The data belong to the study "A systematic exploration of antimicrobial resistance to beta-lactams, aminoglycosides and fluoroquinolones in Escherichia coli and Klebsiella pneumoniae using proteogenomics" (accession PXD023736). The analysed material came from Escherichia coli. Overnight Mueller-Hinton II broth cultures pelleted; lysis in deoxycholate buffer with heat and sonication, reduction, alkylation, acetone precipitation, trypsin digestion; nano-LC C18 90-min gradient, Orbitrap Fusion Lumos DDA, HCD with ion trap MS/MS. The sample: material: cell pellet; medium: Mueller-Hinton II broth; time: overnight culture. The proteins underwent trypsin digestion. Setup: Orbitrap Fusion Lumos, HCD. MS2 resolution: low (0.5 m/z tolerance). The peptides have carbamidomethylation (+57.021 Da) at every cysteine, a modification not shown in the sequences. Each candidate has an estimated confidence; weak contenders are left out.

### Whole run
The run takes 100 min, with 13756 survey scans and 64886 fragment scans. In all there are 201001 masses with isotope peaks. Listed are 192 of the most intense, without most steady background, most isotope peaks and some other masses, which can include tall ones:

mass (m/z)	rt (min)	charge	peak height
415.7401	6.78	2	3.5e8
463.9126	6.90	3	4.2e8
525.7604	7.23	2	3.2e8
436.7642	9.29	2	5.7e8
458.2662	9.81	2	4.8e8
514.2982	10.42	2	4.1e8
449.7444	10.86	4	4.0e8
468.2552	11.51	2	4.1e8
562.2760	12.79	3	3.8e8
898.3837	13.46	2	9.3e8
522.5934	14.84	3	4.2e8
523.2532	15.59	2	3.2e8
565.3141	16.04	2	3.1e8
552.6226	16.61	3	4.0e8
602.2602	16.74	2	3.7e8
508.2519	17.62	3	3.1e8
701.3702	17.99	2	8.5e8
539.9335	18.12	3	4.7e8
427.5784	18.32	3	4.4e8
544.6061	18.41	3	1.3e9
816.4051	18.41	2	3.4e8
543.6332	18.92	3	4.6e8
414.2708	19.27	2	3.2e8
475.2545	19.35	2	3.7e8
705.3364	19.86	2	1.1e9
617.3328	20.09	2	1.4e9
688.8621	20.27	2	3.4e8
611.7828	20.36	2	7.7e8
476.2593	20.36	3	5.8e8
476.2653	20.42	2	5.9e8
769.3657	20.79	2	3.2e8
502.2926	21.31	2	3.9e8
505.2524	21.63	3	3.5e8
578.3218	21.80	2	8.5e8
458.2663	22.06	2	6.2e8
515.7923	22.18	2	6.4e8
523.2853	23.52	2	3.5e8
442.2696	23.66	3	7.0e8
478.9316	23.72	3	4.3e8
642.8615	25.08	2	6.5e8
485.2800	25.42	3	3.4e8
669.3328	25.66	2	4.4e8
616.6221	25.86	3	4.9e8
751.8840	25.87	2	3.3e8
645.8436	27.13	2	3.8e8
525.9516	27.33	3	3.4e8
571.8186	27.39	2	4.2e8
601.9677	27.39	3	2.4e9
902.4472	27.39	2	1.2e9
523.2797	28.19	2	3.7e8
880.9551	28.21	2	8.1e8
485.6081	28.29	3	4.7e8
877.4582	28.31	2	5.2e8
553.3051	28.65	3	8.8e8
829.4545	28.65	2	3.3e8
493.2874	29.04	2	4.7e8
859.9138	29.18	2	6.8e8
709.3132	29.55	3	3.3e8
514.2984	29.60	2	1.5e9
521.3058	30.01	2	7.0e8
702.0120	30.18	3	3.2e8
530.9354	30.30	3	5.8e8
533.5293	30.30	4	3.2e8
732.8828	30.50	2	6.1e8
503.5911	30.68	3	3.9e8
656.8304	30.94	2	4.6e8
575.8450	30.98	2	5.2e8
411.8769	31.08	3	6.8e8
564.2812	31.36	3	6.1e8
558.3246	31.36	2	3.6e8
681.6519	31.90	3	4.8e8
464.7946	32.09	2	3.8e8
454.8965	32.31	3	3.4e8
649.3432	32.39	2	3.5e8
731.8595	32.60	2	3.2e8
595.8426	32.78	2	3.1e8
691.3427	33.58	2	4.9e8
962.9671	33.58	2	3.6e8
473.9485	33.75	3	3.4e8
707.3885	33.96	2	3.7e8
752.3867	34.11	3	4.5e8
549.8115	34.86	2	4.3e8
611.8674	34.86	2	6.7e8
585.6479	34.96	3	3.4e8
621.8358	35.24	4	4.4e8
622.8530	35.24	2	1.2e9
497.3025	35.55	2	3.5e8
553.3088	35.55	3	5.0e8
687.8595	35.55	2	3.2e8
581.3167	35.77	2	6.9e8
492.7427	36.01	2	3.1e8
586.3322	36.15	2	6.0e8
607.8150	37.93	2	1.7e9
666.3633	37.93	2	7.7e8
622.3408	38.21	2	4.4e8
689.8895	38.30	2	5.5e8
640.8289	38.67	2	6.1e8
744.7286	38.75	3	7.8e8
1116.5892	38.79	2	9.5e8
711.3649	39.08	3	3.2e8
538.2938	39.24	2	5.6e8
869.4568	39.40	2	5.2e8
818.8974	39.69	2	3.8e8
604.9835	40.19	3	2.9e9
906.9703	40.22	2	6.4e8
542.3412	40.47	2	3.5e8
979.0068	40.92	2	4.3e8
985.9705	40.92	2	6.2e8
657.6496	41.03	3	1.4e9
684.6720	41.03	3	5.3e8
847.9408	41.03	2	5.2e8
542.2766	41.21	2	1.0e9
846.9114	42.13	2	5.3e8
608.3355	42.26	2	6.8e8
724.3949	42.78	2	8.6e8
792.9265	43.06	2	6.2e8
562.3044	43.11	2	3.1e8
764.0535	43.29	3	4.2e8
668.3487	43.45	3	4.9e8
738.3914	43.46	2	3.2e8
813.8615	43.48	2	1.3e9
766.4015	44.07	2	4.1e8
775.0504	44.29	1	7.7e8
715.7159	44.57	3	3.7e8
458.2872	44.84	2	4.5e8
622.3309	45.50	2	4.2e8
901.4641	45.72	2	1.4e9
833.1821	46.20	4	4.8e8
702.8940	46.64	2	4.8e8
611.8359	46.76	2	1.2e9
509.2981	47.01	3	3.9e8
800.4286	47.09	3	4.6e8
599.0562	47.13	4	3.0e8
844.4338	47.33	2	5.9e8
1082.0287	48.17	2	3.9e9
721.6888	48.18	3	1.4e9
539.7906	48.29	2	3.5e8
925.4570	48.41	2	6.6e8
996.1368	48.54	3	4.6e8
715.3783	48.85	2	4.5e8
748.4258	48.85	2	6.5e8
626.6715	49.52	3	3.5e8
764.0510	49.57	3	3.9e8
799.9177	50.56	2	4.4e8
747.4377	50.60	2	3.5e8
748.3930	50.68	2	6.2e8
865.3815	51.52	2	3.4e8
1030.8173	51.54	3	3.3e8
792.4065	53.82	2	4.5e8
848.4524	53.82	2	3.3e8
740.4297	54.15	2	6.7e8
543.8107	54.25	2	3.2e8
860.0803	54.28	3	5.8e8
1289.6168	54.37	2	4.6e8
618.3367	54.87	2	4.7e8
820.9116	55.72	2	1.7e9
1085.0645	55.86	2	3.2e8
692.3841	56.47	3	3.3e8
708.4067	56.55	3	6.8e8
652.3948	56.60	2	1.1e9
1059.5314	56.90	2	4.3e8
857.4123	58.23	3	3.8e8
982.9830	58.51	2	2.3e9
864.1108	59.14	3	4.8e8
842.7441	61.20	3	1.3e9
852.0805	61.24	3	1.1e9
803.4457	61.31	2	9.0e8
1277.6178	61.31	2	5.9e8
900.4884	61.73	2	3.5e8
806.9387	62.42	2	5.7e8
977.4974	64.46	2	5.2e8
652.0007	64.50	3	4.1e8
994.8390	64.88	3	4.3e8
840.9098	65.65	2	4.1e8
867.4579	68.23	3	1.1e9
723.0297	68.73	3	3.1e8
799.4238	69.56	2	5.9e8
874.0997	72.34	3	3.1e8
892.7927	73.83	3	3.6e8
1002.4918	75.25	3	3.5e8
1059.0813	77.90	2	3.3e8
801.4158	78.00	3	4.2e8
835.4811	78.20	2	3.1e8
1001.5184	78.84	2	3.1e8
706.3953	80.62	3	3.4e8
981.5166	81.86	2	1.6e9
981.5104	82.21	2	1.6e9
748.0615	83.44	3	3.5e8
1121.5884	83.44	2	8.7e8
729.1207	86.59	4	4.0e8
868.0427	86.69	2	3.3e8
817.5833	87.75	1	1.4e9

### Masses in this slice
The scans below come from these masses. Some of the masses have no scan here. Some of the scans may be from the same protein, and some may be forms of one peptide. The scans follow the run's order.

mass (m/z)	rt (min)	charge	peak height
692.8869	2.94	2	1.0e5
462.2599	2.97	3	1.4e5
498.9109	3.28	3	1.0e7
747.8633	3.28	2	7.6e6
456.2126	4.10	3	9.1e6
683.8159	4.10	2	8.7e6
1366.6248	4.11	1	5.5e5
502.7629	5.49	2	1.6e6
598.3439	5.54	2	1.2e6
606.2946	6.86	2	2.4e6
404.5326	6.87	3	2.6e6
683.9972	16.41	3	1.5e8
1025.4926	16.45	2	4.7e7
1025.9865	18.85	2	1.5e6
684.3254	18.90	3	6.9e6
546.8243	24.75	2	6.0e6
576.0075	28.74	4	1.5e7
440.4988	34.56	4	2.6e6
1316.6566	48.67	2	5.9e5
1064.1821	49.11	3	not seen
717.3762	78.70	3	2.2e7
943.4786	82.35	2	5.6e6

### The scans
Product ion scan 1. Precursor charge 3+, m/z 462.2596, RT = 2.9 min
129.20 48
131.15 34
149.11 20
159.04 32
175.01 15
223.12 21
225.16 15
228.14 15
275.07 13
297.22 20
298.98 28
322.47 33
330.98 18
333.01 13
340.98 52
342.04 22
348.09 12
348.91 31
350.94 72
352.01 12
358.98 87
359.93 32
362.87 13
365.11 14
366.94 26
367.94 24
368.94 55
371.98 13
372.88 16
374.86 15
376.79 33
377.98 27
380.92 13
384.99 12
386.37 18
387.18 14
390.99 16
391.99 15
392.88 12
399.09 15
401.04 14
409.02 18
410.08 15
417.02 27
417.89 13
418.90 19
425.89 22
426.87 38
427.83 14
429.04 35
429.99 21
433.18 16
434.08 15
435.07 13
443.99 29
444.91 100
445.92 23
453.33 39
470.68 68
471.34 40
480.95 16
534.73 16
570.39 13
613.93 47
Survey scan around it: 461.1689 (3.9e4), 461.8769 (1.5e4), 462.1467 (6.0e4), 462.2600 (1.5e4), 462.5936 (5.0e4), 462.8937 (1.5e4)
Top candidate: SASAKPAEKPSRR
Chance of being right: 0.99
Peak identities:
m/z 470.68: y8++
m/z 613.93: y11++
m/z 131.15: a2
m/z 159.04: b2
m/z 534.73: y9++
m/z 228.14: b3-H2O
m/z 175.01: y1
m/z 570.39: y10++
m/z 371.98: b8++

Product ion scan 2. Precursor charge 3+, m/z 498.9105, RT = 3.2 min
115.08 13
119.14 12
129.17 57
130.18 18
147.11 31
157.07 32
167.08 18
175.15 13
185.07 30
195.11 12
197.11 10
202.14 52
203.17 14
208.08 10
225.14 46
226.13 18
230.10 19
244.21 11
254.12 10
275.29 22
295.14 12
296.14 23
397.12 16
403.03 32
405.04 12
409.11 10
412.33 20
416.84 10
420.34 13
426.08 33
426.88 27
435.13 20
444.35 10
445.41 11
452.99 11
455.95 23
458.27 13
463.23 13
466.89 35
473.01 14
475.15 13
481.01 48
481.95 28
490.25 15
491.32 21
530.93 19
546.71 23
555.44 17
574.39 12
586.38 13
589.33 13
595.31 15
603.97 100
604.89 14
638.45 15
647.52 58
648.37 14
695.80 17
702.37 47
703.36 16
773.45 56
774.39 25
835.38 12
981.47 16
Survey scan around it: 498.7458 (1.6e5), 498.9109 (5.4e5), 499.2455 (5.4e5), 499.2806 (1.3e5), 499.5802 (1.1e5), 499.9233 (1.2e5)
Top candidate: SNSPQEERYEKK
Chance of being right: 0.99
Peak identities:
m/z 603.97: y9++
m/z 647.52: y10++
m/z 129.17: y1-H2O
m/z 202.14: b2
m/z 403.03: y9+++
m/z 147.11: y1
m/z 185.07: b2-NH3
m/z 275.29: y2
m/z 491.32: y7++
m/z 555.44: y8++
m/z 981.47: y7

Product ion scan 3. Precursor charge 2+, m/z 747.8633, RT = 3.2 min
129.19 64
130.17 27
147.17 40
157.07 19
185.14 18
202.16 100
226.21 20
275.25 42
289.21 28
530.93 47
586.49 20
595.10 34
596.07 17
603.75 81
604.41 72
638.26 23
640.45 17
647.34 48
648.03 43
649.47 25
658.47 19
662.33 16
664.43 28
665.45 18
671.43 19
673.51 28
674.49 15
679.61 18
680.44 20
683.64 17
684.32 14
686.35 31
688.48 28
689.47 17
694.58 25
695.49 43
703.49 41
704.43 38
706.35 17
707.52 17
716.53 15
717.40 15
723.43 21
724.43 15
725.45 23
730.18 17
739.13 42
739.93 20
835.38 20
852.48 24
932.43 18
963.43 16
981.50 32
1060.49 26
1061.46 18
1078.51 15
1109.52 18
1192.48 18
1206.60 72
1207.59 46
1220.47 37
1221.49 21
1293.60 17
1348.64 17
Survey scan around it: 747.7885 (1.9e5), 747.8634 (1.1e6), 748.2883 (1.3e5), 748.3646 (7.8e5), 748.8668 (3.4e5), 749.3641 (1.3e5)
The same neutral mass as scan 2, at another charge and at about the same time. Shared peaks include scan 2's b2, y1, y2, y7, y9++ and y10++.
Top candidate: SNSPQEERYEKK
Chance of being right: 0.99
Peak identities:
m/z 202.16: b2
m/z 603.75: y9++
m/z 1206.60: y9
m/z 129.19: y1-H2O
m/z 647.34: y10++
m/z 1207.59: y9 isotope
m/z 739.13: precursor-H2O++
m/z 275.25: y2
m/z 147.17: y1
m/z 1220.47: b10
m/z 981.50: y7
m/z 289.21: b3
m/z 852.48: y6
m/z 1221.49: b10 isotope
m/z 723.43: y5
m/z 1109.52: y8
m/z 185.14: b2-NH3
m/z 1293.60: y10
m/z 1348.64: b11
m/z 706.35: y5-NH3

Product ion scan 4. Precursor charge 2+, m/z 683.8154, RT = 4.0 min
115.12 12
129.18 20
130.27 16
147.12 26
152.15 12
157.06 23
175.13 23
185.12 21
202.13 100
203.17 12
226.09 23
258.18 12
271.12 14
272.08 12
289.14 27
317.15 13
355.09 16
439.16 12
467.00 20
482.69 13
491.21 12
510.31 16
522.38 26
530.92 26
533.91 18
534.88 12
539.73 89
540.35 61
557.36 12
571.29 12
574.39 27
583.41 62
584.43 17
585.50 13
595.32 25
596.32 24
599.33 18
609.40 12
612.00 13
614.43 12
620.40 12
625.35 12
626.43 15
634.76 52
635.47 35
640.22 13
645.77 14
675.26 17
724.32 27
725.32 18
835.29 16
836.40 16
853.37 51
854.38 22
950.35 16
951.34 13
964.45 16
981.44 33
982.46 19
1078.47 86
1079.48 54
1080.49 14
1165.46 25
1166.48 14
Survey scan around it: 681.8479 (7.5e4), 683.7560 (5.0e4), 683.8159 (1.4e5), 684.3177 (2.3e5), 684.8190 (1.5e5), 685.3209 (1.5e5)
Against scan 2, this peptide measures about 128.09 Da lighter. Recurring here: scan 2's b2 and y1. Moved by the same mass, divided by the ion's charge: that scan's y7 to 853.37 (y6 here), y8++ to 491.21 (y7++ here), y9++ to 539.73 (y8++ here), y10++ to 583.41 (y9++ here).
Top candidate: SNSPQEERYEK
Chance of being right: 0.99
Peak identities:
m/z 202.13: b2
m/z 539.73: y8++
m/z 1078.47: y8
m/z 583.41: y9++
m/z 1079.48: y8 isotope
m/z 853.37: y6
m/z 981.44: y7
m/z 289.14: b3
m/z 724.32: y5
m/z 147.12: y1
m/z 595.32: y4
m/z 1165.46: y9
m/z 854.38: y6 isotope
m/z 185.12: b2-NH3
m/z 982.46: y7 isotope
m/z 964.45: y7-NH3
m/z 836.40: y6-NH3
m/z 1166.48: y9 isotope
m/z 271.12: b3-H2O
m/z 439.16: y3
m/z 491.21: y7++

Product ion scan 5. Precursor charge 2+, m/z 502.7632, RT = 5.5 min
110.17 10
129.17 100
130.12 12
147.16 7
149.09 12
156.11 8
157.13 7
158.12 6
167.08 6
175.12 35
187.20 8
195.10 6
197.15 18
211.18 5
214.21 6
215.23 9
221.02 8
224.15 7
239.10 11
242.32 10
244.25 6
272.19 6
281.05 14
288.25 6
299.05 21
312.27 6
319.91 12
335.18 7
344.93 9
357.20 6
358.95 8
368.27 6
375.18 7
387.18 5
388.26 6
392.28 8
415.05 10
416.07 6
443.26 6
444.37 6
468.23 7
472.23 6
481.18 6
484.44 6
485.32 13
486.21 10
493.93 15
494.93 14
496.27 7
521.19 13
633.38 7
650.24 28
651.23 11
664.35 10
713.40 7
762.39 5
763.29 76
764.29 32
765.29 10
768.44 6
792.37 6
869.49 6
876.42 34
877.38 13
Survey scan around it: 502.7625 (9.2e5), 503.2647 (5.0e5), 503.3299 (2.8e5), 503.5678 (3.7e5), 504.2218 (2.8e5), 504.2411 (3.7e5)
Top candidate: KIIEECGR
Chance of being right: 0.99
Peak identities:
m/z 763.29: y6
m/z 175.12: y1
m/z 876.42: y7
m/z 764.29: y6 isotope
m/z 650.24: y5
m/z 493.93: precursor-H2O++
m/z 877.38: y7 isotope
m/z 521.19: y4
m/z 651.23: y5 isotope
m/z 242.32: b2
m/z 392.28: y3
m/z 375.18: y3-NH3
m/z 224.15: b2-H2O
m/z 484.44: b4

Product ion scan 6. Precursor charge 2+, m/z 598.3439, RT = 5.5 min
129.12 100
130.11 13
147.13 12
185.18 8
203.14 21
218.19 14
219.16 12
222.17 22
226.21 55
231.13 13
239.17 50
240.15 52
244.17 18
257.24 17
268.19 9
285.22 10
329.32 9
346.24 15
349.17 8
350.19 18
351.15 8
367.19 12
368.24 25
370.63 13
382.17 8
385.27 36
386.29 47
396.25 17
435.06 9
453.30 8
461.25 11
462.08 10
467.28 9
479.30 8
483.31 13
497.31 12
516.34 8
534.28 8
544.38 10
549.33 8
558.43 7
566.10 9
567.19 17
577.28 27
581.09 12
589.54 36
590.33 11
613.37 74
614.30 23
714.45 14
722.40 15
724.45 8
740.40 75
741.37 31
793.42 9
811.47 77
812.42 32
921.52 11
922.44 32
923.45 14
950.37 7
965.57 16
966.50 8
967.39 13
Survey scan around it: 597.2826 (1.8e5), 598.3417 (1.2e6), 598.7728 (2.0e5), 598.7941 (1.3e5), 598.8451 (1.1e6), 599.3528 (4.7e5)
Top candidate: QKQPTPGIQAK
Chance of being right: 0.99
Peak identities:
m/z 129.12: y1-H2O
m/z 811.47: y8
m/z 613.37: y6
m/z 240.15: b2-NH3
m/z 239.17: b2-H2O
m/z 385.27: b3
m/z 589.54: precursor-H2O++
m/z 812.42: y8 isotope
m/z 368.24: b3-NH3
m/z 614.30: y6 isotope
m/z 257.24: b2
m/z 346.24: y3
m/z 218.19: y2
m/z 714.45: y7
m/z 367.19: b3-H2O
m/z 147.13: y1
m/z 921.52: y9-H2O
m/z 516.34: y5
m/z 950.37: a9

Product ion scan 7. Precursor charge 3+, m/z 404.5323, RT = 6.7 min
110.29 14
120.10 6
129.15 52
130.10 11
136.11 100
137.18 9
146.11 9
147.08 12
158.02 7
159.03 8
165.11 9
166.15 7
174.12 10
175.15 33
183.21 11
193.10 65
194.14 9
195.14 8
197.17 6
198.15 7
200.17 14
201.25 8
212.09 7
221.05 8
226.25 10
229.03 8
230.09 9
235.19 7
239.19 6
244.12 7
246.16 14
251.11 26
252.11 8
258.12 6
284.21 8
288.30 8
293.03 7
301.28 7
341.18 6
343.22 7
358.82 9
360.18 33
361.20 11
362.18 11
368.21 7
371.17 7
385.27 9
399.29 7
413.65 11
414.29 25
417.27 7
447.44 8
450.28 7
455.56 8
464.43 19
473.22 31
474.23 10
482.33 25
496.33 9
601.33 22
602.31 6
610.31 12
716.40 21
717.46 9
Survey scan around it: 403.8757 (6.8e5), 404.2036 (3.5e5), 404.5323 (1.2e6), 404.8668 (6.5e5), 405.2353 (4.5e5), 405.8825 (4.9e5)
Top candidate: GYM(+15.99)QDKLNAR
Chance of being right: 0.99
Peak identities:
m/z 136.11: imm Y
m/z 193.10: a2
m/z 175.15: y1
m/z 360.18: y3
m/z 473.22: y4
m/z 601.33: y5
m/z 716.40: y6
m/z 246.16: y2
m/z 361.20: y3 isotope
m/z 474.23: y4 isotope
m/z 496.33: y8++
m/z 358.82: y6++
m/z 717.46: y6 isotope
m/z 221.05: b2
m/z 301.28: y5++
m/z 343.22: y3-NH3
m/z 368.21: b3
m/z 602.31: y5 isotope

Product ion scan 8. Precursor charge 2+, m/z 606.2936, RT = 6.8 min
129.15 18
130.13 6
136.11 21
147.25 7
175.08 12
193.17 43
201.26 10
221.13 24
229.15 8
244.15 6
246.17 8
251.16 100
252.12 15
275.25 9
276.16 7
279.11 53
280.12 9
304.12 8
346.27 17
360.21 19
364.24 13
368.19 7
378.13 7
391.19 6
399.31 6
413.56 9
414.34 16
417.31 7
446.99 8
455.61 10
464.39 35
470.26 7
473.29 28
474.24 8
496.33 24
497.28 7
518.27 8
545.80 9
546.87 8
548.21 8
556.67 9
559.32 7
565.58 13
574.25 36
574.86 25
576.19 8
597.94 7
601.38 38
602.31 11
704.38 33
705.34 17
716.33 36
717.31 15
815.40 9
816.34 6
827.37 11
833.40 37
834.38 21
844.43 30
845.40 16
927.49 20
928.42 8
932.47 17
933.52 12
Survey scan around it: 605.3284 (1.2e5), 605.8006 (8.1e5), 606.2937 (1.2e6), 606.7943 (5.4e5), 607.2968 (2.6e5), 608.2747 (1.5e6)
Same neutral mass as scan 7, in a different charge state and at about the same time. Recurring here: that scan's b2, b3, y1, y2, y3, y4, y5 and y6.
Top candidate: GYM(+15.99)QDKLNAR
Chance of being right: 0.99
Peak identities:
m/z 193.17: a2
m/z 601.38: y5
m/z 716.33: y6
m/z 844.43: y7
m/z 473.29: y4
m/z 496.33: b4 or y8++
m/z 221.13: b2
m/z 136.11: imm Y
m/z 360.21: y3
m/z 845.40: y7 isotope
m/z 717.31: y6 isotope
m/z 175.08: y1
m/z 602.31: y5 isotope
m/z 246.17: y2
m/z 474.24: y4 isotope
m/z 229.15: y2-NH3
m/z 368.19: b3

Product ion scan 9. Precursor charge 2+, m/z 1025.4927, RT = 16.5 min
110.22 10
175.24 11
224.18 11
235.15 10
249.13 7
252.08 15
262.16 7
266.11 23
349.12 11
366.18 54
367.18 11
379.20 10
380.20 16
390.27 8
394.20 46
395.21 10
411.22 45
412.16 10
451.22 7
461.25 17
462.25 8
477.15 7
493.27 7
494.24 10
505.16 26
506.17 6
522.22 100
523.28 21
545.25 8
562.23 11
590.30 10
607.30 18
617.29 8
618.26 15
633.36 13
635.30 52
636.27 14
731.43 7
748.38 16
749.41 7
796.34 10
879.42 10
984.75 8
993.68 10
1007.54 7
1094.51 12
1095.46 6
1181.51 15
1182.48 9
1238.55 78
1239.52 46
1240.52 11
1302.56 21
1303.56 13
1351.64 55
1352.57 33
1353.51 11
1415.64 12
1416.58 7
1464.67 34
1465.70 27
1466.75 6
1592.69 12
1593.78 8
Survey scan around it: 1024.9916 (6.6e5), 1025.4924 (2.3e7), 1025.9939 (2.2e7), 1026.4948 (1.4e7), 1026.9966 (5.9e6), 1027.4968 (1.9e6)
Top candidate: AANHQIIGSSQM(+15.99)YATAQSR
Chance of being right: 0.99
Peak identities:
m/z 522.22: b5
m/z 366.18: a4
m/z 635.30: b6
m/z 394.20: b4
m/z 505.16: b5-NH3
m/z 523.28: b5 isotope
m/z 1302.56: y12
m/z 607.30: a6
m/z 461.25: y4
m/z 748.38: b7
m/z 618.26: b6-NH3
m/z 636.27: b6 isotope
m/z 1303.56: y12 isotope
m/z 633.36: y6
m/z 1415.64: y13
m/z 175.24: y1
m/z 562.23: y5
m/z 494.24: a5
m/z 395.21: b4 isotope
m/z 796.34: y7
m/z 110.22: imm H
m/z 617.29: b6-H2O
m/z 390.27: y3
m/z 545.25: y5-NH3
m/z 731.43: b7-NH3
m/z 749.41: b7 isotope
m/z 1416.58: y13 isotope
m/z 262.16: y2
m/z 506.17: b5-NH3 isotope

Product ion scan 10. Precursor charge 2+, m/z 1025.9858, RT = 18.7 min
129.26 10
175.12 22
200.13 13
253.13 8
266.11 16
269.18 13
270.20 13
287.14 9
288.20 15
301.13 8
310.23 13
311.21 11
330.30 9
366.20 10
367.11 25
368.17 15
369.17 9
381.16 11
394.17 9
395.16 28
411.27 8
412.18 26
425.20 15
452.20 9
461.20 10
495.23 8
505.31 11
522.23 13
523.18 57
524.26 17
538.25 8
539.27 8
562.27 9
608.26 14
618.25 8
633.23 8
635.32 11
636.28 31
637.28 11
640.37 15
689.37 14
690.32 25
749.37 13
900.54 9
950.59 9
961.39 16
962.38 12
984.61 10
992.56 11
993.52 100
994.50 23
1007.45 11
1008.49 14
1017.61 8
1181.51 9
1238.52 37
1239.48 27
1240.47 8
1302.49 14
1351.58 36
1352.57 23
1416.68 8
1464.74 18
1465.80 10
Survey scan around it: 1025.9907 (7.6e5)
Against scan 9, the neutral mass is about 0.99 Da heavier. Recurring here: that scan's y1, y4, y5, y6 and y12.
Top candidate: AAN(+0.98)HQIIGSSQM(+15.99)YATAQSR
Chance of being right: 0.65
Close rivals: AANHQ(+0.98)IIGSSQM(+15.99)YATAQSR, probability 0.20; something unlisted, probability 0.15
The fragments leave the site open.
Peak identities, taking the likeliest candidate:
m/z 523.18: b5
m/z 1238.52: b12-NH3
m/z 636.28: b6
m/z 395.16: b4
m/z 1239.48: b12-NH3 isotope
m/z 367.11: a4
m/z 175.12: y1
m/z 524.26: b5 isotope
m/z 608.26: a6
m/z 1302.49: y12
m/z 749.37: b7
m/z 637.28: b6 isotope
m/z 461.20: y4
m/z 562.27: y5
m/z 633.23: y6
m/z 618.25: b6-H2O
m/z 495.23: a5

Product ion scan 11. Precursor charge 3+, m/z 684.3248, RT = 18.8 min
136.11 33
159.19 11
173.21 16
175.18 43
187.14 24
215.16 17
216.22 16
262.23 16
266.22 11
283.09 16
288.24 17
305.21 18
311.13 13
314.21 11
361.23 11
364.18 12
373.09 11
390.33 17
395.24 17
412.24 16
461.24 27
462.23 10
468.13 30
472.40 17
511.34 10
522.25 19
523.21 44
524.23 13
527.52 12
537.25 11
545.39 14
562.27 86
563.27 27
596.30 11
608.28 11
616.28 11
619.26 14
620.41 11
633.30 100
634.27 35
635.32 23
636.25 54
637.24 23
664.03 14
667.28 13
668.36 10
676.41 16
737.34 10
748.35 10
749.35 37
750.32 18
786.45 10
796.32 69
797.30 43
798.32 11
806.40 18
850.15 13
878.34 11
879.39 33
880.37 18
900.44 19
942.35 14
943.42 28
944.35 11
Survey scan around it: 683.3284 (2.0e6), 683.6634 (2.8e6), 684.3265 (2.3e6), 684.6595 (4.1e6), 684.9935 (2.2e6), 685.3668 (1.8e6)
Relative to scan 9, the neutral mass is about 0.98 Da heavier. Recurring here: that scan's y1, y3, y4, y5, y6 and y7.
Top candidate: AAN(+0.98)HQIIGSSQM(+15.99)YATAQSR
Chance of being right: 0.90
Peak identities:
m/z 633.30: y6
m/z 562.27: y5
m/z 796.32: y7
m/z 636.25: b6
m/z 523.21: b5
m/z 175.18: y1
m/z 797.30: y7 isotope
m/z 749.35: b7
m/z 634.27: y6 isotope
m/z 136.11: imm Y
m/z 943.42: y8
m/z 461.24: y4
m/z 563.27: y5 isotope
m/z 637.24: b6 isotope
m/z 806.40: b8
m/z 750.32: b7 isotope
m/z 472.40: y8++
m/z 395.24: b4
m/z 390.33: y3
m/z 262.23: y2 or b5++
m/z 619.26: b6-NH3 or b12-H2O++
m/z 524.23: b5 isotope
m/z 944.35: y8 isotope
m/z 608.28: a6
m/z 616.28: y6-NH3
m/z 462.23: y4 isotope

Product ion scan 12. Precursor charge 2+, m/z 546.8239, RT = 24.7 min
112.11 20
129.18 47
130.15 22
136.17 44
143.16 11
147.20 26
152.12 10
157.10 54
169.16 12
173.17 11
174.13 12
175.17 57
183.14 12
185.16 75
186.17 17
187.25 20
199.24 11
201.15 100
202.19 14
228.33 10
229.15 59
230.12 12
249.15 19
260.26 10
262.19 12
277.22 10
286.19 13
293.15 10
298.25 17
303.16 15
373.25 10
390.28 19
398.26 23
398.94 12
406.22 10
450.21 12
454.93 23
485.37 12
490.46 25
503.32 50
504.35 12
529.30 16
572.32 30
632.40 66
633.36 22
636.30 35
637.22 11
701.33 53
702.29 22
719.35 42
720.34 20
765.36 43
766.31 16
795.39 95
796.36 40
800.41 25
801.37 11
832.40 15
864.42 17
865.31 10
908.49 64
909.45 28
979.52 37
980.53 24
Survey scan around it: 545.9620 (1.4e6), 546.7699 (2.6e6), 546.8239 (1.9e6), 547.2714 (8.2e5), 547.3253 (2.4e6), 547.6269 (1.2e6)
Top candidate: IALYELSKR
Chance of being right: 0.99
Peak identities:
m/z 795.39: y6
m/z 185.16: b2
m/z 632.40: y5
m/z 908.49: y7
m/z 175.17: y1
m/z 157.10: a2 or y1-H2O
m/z 503.32: y4
m/z 136.17: imm Y
m/z 796.36: y6 isotope
m/z 979.52: y8
m/z 572.32: b5-H2O
m/z 909.45: y7 isotope
m/z 490.46: y8++
m/z 980.53: y8 isotope
m/z 454.93: y7++
m/z 398.26: y6++
m/z 633.36: y5 isotope
m/z 390.28: y3
m/z 298.25: b3
m/z 303.16: y2
m/z 286.19: y2-NH3
m/z 504.35: y4 isotope
m/z 373.25: y3-NH3

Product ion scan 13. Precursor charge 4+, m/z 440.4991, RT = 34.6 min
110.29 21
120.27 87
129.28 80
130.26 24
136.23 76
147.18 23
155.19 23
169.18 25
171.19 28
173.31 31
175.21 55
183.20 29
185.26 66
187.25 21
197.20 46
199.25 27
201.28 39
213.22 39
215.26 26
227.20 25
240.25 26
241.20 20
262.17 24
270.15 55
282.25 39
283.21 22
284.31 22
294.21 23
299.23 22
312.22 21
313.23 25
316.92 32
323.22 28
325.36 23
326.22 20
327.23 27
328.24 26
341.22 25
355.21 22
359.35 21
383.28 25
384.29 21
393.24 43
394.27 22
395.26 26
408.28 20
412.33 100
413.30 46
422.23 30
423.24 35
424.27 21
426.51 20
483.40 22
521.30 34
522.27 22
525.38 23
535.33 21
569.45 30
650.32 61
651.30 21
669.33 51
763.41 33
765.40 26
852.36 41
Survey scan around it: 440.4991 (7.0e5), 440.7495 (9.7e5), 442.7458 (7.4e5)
Top candidate: KAVLLPGDLSDEKFAR
Chance of being right: 0.99
Peak identities:
m/z 412.33: b4
m/z 120.27: imm F
m/z 650.32: y5
m/z 175.21: y1
m/z 197.20: y3++
m/z 393.24: y3
m/z 852.36: y7
m/z 521.30: y4
m/z 569.45: y10++
m/z 765.40: y6
m/z 395.26: b4-NH3
m/z 383.28: y6++
m/z 525.38: b5
m/z 483.40: y8++
m/z 299.23: b3
m/z 651.30: y5 isotope

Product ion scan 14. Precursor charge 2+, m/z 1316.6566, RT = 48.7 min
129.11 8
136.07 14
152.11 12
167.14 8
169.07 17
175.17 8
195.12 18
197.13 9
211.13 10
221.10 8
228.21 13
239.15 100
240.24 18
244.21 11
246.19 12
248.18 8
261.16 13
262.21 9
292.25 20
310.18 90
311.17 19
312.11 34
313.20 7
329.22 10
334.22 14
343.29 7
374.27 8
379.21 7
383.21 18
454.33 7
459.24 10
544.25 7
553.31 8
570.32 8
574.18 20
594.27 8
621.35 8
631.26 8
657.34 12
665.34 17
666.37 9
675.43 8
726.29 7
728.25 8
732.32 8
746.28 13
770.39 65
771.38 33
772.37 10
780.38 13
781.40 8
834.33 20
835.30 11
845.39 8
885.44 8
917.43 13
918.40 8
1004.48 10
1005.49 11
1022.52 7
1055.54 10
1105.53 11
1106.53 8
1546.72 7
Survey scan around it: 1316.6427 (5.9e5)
Top candidate: VQTLGAVEHSPLYTSVDPLQSM(+15.99)SR via the M+1 peak
Chance of being right: 0.90
Peak identities:
m/z 770.39: a8
m/z 312.11: b3-NH3
m/z 834.33: y7
m/z 136.07: imm Y
m/z 917.43: b9-H2O or y16++
m/z 228.21: b2
m/z 780.38: b8-H2O
m/z 1005.49: b10-NH3
m/z 835.30: y7 isotope
m/z 244.21: y2-H2O
m/z 1004.48: b10-H2O
m/z 211.13: b2-NH3
m/z 329.22: b3
m/z 553.31: b6-NH3
m/z 175.17: y1
m/z 570.32: b6
m/z 1022.52: b10

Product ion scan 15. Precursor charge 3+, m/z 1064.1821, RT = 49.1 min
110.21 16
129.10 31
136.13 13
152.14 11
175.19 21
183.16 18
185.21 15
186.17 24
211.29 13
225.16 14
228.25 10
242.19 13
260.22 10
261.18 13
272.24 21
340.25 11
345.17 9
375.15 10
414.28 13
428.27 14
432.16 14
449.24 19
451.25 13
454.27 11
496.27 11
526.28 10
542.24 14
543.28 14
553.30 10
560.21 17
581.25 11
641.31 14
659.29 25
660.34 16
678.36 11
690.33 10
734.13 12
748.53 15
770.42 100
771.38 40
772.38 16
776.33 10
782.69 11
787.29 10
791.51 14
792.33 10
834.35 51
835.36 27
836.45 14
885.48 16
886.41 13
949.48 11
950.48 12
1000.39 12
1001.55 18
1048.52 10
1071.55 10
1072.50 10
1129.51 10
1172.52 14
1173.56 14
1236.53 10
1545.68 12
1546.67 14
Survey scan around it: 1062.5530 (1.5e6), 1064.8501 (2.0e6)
Top candidate: DSGDGKVQTLGAVEHSPLYTSVDPLQSM(+15.99)SR
Chance of being right: 0.99
Peak identities:
m/z 770.42: b8-NH3
m/z 834.35: y7
m/z 771.38: b8-NH3 isotope
m/z 835.36: y7 isotope
m/z 659.29: b7
m/z 175.19: y1
m/z 1001.55: b10
m/z 560.21: b6
m/z 110.21: imm H
m/z 791.51: b16++
m/z 542.24: b6-H2O
m/z 641.31: b7-H2O
m/z 432.16: b5
m/z 136.13: imm Y
m/z 949.48: y8
m/z 496.27: y4
m/z 1236.53: y11
m/z 787.29: b8
m/z 260.22: b3
m/z 1129.51: b12
m/z 375.15: b4
m/z 1048.52: y9

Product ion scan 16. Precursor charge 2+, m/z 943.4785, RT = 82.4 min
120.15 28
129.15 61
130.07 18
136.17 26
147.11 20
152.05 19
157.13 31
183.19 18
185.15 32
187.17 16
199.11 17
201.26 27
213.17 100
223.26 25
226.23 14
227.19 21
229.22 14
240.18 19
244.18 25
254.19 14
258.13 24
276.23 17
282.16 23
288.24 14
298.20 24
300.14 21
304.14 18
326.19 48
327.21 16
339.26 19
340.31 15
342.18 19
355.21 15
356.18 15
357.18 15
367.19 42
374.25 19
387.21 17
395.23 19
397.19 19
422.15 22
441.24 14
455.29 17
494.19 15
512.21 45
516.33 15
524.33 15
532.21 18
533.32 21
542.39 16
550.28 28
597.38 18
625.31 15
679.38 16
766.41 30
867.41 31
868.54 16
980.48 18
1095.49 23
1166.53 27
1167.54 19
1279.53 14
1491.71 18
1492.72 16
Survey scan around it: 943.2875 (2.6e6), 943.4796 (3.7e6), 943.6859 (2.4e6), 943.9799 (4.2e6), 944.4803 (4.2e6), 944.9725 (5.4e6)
Top candidate: (-17.03)-QVAIPDIADLTSEQFQK
Chance of being right: 0.99
Peak identities:
m/z 129.15: y1-H2O
m/z 367.19: a4
m/z 867.41: y7
m/z 766.41: y6
m/z 120.15: imm F
m/z 550.28: y4
m/z 1166.53: y10
m/z 258.13: y2-NH3
m/z 282.16: b3
m/z 1095.49: y9
m/z 422.15: y3
m/z 533.32: y4-NH3
m/z 147.11: y1
m/z 1167.54: y10 isotope
m/z 395.23: b4
m/z 532.21: y4-H2O
m/z 980.48: y8
m/z 183.19: a2
m/z 1491.71: y13
m/z 679.38: y5
m/z 868.54: y7 isotope
m/z 1492.72: y13 isotope
m/z 254.19: a3
m/z 1279.53: y11

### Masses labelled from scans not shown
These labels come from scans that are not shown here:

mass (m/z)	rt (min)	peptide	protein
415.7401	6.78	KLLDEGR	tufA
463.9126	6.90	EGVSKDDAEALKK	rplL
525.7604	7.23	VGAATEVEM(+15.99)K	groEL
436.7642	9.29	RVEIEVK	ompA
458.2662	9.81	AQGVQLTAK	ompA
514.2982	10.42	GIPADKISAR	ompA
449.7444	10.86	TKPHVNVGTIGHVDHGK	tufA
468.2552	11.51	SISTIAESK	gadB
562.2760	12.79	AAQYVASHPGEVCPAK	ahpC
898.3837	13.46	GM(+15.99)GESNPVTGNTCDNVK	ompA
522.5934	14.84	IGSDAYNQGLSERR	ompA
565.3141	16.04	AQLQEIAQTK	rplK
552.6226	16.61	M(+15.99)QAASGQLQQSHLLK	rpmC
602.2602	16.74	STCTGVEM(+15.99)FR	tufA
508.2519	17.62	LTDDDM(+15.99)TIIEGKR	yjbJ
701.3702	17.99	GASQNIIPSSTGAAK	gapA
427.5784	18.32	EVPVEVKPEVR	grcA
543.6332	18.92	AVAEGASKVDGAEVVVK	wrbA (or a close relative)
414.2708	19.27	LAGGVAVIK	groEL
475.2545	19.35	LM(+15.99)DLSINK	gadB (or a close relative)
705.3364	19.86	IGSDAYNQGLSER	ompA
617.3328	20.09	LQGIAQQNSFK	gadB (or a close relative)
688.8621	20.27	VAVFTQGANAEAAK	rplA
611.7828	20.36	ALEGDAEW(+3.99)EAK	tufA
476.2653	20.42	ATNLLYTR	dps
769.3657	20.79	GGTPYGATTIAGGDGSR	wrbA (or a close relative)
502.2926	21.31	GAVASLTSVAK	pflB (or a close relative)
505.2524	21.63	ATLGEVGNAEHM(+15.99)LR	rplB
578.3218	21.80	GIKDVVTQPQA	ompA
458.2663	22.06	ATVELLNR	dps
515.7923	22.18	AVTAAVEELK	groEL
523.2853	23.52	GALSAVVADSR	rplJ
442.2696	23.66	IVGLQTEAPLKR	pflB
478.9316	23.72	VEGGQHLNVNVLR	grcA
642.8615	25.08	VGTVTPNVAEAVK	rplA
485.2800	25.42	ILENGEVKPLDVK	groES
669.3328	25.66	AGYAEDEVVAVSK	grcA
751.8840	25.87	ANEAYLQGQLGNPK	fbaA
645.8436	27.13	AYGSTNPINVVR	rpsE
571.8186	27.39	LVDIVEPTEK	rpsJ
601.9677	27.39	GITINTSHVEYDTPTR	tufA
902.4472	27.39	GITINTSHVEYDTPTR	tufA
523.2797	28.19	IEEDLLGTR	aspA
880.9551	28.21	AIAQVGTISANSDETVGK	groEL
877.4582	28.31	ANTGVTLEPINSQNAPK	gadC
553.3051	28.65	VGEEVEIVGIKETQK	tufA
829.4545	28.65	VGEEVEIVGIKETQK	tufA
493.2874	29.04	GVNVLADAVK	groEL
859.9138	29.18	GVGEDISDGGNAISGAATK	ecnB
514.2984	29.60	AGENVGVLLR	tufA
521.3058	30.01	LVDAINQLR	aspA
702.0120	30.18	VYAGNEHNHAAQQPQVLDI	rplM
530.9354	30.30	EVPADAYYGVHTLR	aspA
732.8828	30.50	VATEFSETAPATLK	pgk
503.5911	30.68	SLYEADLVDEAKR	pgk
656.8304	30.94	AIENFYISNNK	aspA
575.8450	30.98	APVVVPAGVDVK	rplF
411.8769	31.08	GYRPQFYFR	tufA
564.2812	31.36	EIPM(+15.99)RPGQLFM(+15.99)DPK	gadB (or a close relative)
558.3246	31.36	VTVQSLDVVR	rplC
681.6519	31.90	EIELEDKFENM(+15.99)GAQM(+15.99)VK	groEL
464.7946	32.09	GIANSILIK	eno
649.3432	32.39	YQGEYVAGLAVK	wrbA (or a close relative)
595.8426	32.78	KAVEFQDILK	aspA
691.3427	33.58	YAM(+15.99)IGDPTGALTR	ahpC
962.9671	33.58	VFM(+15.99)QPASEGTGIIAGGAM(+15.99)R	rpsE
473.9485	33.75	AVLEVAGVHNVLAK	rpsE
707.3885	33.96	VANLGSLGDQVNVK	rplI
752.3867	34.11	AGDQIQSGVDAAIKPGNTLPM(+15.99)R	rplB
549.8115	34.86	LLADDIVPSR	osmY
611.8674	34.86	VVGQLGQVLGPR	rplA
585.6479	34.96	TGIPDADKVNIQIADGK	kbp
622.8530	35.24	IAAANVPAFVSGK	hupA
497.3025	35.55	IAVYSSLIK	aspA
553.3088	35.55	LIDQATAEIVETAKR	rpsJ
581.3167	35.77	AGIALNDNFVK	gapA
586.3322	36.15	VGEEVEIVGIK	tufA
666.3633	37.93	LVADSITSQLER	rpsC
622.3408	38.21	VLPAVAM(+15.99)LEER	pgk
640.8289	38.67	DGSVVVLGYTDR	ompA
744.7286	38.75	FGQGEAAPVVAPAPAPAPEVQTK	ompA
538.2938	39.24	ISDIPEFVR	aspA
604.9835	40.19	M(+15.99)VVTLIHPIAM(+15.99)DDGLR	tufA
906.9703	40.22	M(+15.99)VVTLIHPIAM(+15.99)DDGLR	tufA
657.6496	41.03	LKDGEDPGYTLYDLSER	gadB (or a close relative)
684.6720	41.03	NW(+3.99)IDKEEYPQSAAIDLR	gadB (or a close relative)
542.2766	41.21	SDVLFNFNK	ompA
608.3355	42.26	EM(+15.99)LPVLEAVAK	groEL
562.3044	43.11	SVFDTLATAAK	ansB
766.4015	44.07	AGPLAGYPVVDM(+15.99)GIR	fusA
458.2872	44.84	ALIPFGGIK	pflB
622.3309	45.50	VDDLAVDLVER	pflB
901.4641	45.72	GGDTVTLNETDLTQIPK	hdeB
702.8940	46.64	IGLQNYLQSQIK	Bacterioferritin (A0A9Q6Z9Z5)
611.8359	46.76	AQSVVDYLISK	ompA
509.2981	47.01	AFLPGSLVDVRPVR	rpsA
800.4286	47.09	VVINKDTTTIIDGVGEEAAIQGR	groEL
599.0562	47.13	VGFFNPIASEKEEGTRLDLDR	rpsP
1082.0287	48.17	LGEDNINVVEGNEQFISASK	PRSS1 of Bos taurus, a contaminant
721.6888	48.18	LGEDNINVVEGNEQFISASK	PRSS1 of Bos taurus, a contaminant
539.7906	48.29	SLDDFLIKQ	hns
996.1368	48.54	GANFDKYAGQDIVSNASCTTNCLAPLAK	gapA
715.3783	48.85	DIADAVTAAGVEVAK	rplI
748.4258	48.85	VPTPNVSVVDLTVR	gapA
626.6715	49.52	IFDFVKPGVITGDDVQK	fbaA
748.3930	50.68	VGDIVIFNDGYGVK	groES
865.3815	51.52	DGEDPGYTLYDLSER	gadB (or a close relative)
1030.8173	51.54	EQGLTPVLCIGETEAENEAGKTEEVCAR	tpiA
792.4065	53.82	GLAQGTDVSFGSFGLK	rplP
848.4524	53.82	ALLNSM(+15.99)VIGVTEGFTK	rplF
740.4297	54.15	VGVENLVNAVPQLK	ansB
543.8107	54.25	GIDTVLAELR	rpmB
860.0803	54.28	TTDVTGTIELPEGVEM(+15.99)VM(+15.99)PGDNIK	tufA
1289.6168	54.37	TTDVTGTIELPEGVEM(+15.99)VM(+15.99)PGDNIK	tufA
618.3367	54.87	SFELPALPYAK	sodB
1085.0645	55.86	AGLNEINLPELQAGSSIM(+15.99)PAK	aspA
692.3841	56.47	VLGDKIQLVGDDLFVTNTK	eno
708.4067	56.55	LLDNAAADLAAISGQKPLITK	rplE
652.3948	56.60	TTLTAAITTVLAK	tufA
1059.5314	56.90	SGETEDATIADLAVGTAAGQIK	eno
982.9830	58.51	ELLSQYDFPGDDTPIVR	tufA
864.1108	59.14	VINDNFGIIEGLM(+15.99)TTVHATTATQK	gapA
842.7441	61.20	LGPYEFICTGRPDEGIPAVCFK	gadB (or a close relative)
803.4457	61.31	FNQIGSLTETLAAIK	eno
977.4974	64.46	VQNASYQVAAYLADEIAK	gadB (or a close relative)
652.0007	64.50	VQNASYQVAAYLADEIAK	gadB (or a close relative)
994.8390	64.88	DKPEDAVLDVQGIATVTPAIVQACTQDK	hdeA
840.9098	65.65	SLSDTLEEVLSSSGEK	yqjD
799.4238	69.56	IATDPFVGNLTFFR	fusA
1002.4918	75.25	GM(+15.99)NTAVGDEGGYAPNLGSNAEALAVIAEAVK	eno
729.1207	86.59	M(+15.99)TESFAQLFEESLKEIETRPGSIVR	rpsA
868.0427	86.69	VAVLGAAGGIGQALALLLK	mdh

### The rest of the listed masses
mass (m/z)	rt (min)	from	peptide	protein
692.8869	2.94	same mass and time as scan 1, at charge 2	SASAKPAEKPSRR	rhlE
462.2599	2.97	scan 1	SASAKPAEKPSRR	rhlE
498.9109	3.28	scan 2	SNSPQEERYEKK	yegP
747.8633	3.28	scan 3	SNSPQEERYEKK	yegP
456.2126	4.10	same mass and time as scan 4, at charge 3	SNSPQEERYEK	yegP
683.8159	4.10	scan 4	SNSPQEERYEK	yegP
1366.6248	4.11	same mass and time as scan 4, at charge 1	SNSPQEERYEK	yegP
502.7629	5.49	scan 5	KIIEECGR	yghA
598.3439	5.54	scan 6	QKQPTPGIQAK	yghA
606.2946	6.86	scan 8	GYM(+15.99)QDKLNAR	tldD
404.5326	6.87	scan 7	GYM(+15.99)QDKLNAR	tldD
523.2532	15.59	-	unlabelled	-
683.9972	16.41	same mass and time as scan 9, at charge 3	AANHQIIGSSQM(+15.99)YATAQSR	yegP
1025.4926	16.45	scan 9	AANHQIIGSSQM(+15.99)YATAQSR	yegP
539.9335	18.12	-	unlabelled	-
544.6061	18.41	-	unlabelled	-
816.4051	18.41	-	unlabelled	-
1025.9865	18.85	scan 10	AAN(+0.98)HQIIGSSQM(+15.99)YATAQSR (site uncertain)	yegP
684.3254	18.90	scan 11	AAN(+0.98)HQIIGSSQM(+15.99)YATAQSR	yegP
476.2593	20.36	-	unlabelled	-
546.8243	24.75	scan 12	IALYELSKR	nusB
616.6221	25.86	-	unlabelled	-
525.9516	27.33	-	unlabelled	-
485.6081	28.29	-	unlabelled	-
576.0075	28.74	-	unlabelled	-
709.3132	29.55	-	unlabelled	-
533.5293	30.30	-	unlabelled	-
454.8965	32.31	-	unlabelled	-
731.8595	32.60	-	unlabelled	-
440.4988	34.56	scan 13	KAVLLPGDLSDEKFAR	yghA
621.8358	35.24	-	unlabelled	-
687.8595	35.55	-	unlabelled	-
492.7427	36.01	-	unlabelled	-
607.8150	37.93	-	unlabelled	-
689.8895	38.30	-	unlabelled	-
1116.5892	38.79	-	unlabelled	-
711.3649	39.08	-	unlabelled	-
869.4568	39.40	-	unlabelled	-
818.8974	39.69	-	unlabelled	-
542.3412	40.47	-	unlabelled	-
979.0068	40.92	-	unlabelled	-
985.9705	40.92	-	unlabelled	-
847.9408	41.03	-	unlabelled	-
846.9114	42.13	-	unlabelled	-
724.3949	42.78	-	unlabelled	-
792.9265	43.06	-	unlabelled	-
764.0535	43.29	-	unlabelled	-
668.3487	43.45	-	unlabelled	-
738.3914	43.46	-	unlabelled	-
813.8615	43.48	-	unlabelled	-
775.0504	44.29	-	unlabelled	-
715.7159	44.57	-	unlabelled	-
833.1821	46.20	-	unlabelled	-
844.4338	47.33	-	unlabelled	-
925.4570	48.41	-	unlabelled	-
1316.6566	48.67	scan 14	VQTLGAVEHSPLYTSVDPLQSM(+15.99)SR via the M+1 peak	tldD
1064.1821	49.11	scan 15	DSGDGKVQTLGAVEHSPLYTSVDPLQSM(+15.99)SR	tldD
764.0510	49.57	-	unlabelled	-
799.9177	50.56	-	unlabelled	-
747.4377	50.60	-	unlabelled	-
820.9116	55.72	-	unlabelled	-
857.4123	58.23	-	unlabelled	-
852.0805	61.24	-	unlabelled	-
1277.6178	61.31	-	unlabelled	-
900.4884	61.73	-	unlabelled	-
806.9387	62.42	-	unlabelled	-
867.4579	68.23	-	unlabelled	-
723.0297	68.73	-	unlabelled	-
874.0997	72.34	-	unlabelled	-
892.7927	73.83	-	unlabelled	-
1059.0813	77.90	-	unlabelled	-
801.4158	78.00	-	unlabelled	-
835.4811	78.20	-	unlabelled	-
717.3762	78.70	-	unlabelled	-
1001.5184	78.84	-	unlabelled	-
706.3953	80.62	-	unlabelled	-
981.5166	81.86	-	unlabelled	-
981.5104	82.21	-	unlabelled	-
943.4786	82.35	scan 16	(-17.03)-QVAIPDIADLTSEQFQK	yghA
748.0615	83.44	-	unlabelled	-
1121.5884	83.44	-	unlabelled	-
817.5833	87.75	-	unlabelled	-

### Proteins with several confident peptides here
- Scans 2, 3, 4, 9, 10 and 11: 3 peptides of UPF0339 protein YegP (yegP, Q8X7I0). These scans cover residues 48-59 and 72-90 of its 110 residues.
- Scans 5, 6, 13 and 16: 4 peptides of Uncharacterized oxidoreductase YghA (yghA, P0AG85). These scans cover residues 19-29, 93-116 and 139-155 of its 294 residues.
- Scans 7, 8, 14 and 15: 3 peptides of Metalloprotease TldD (tldD, P0AGG8). These scans cover residues 102-131 and 331-340 of its 481 residues.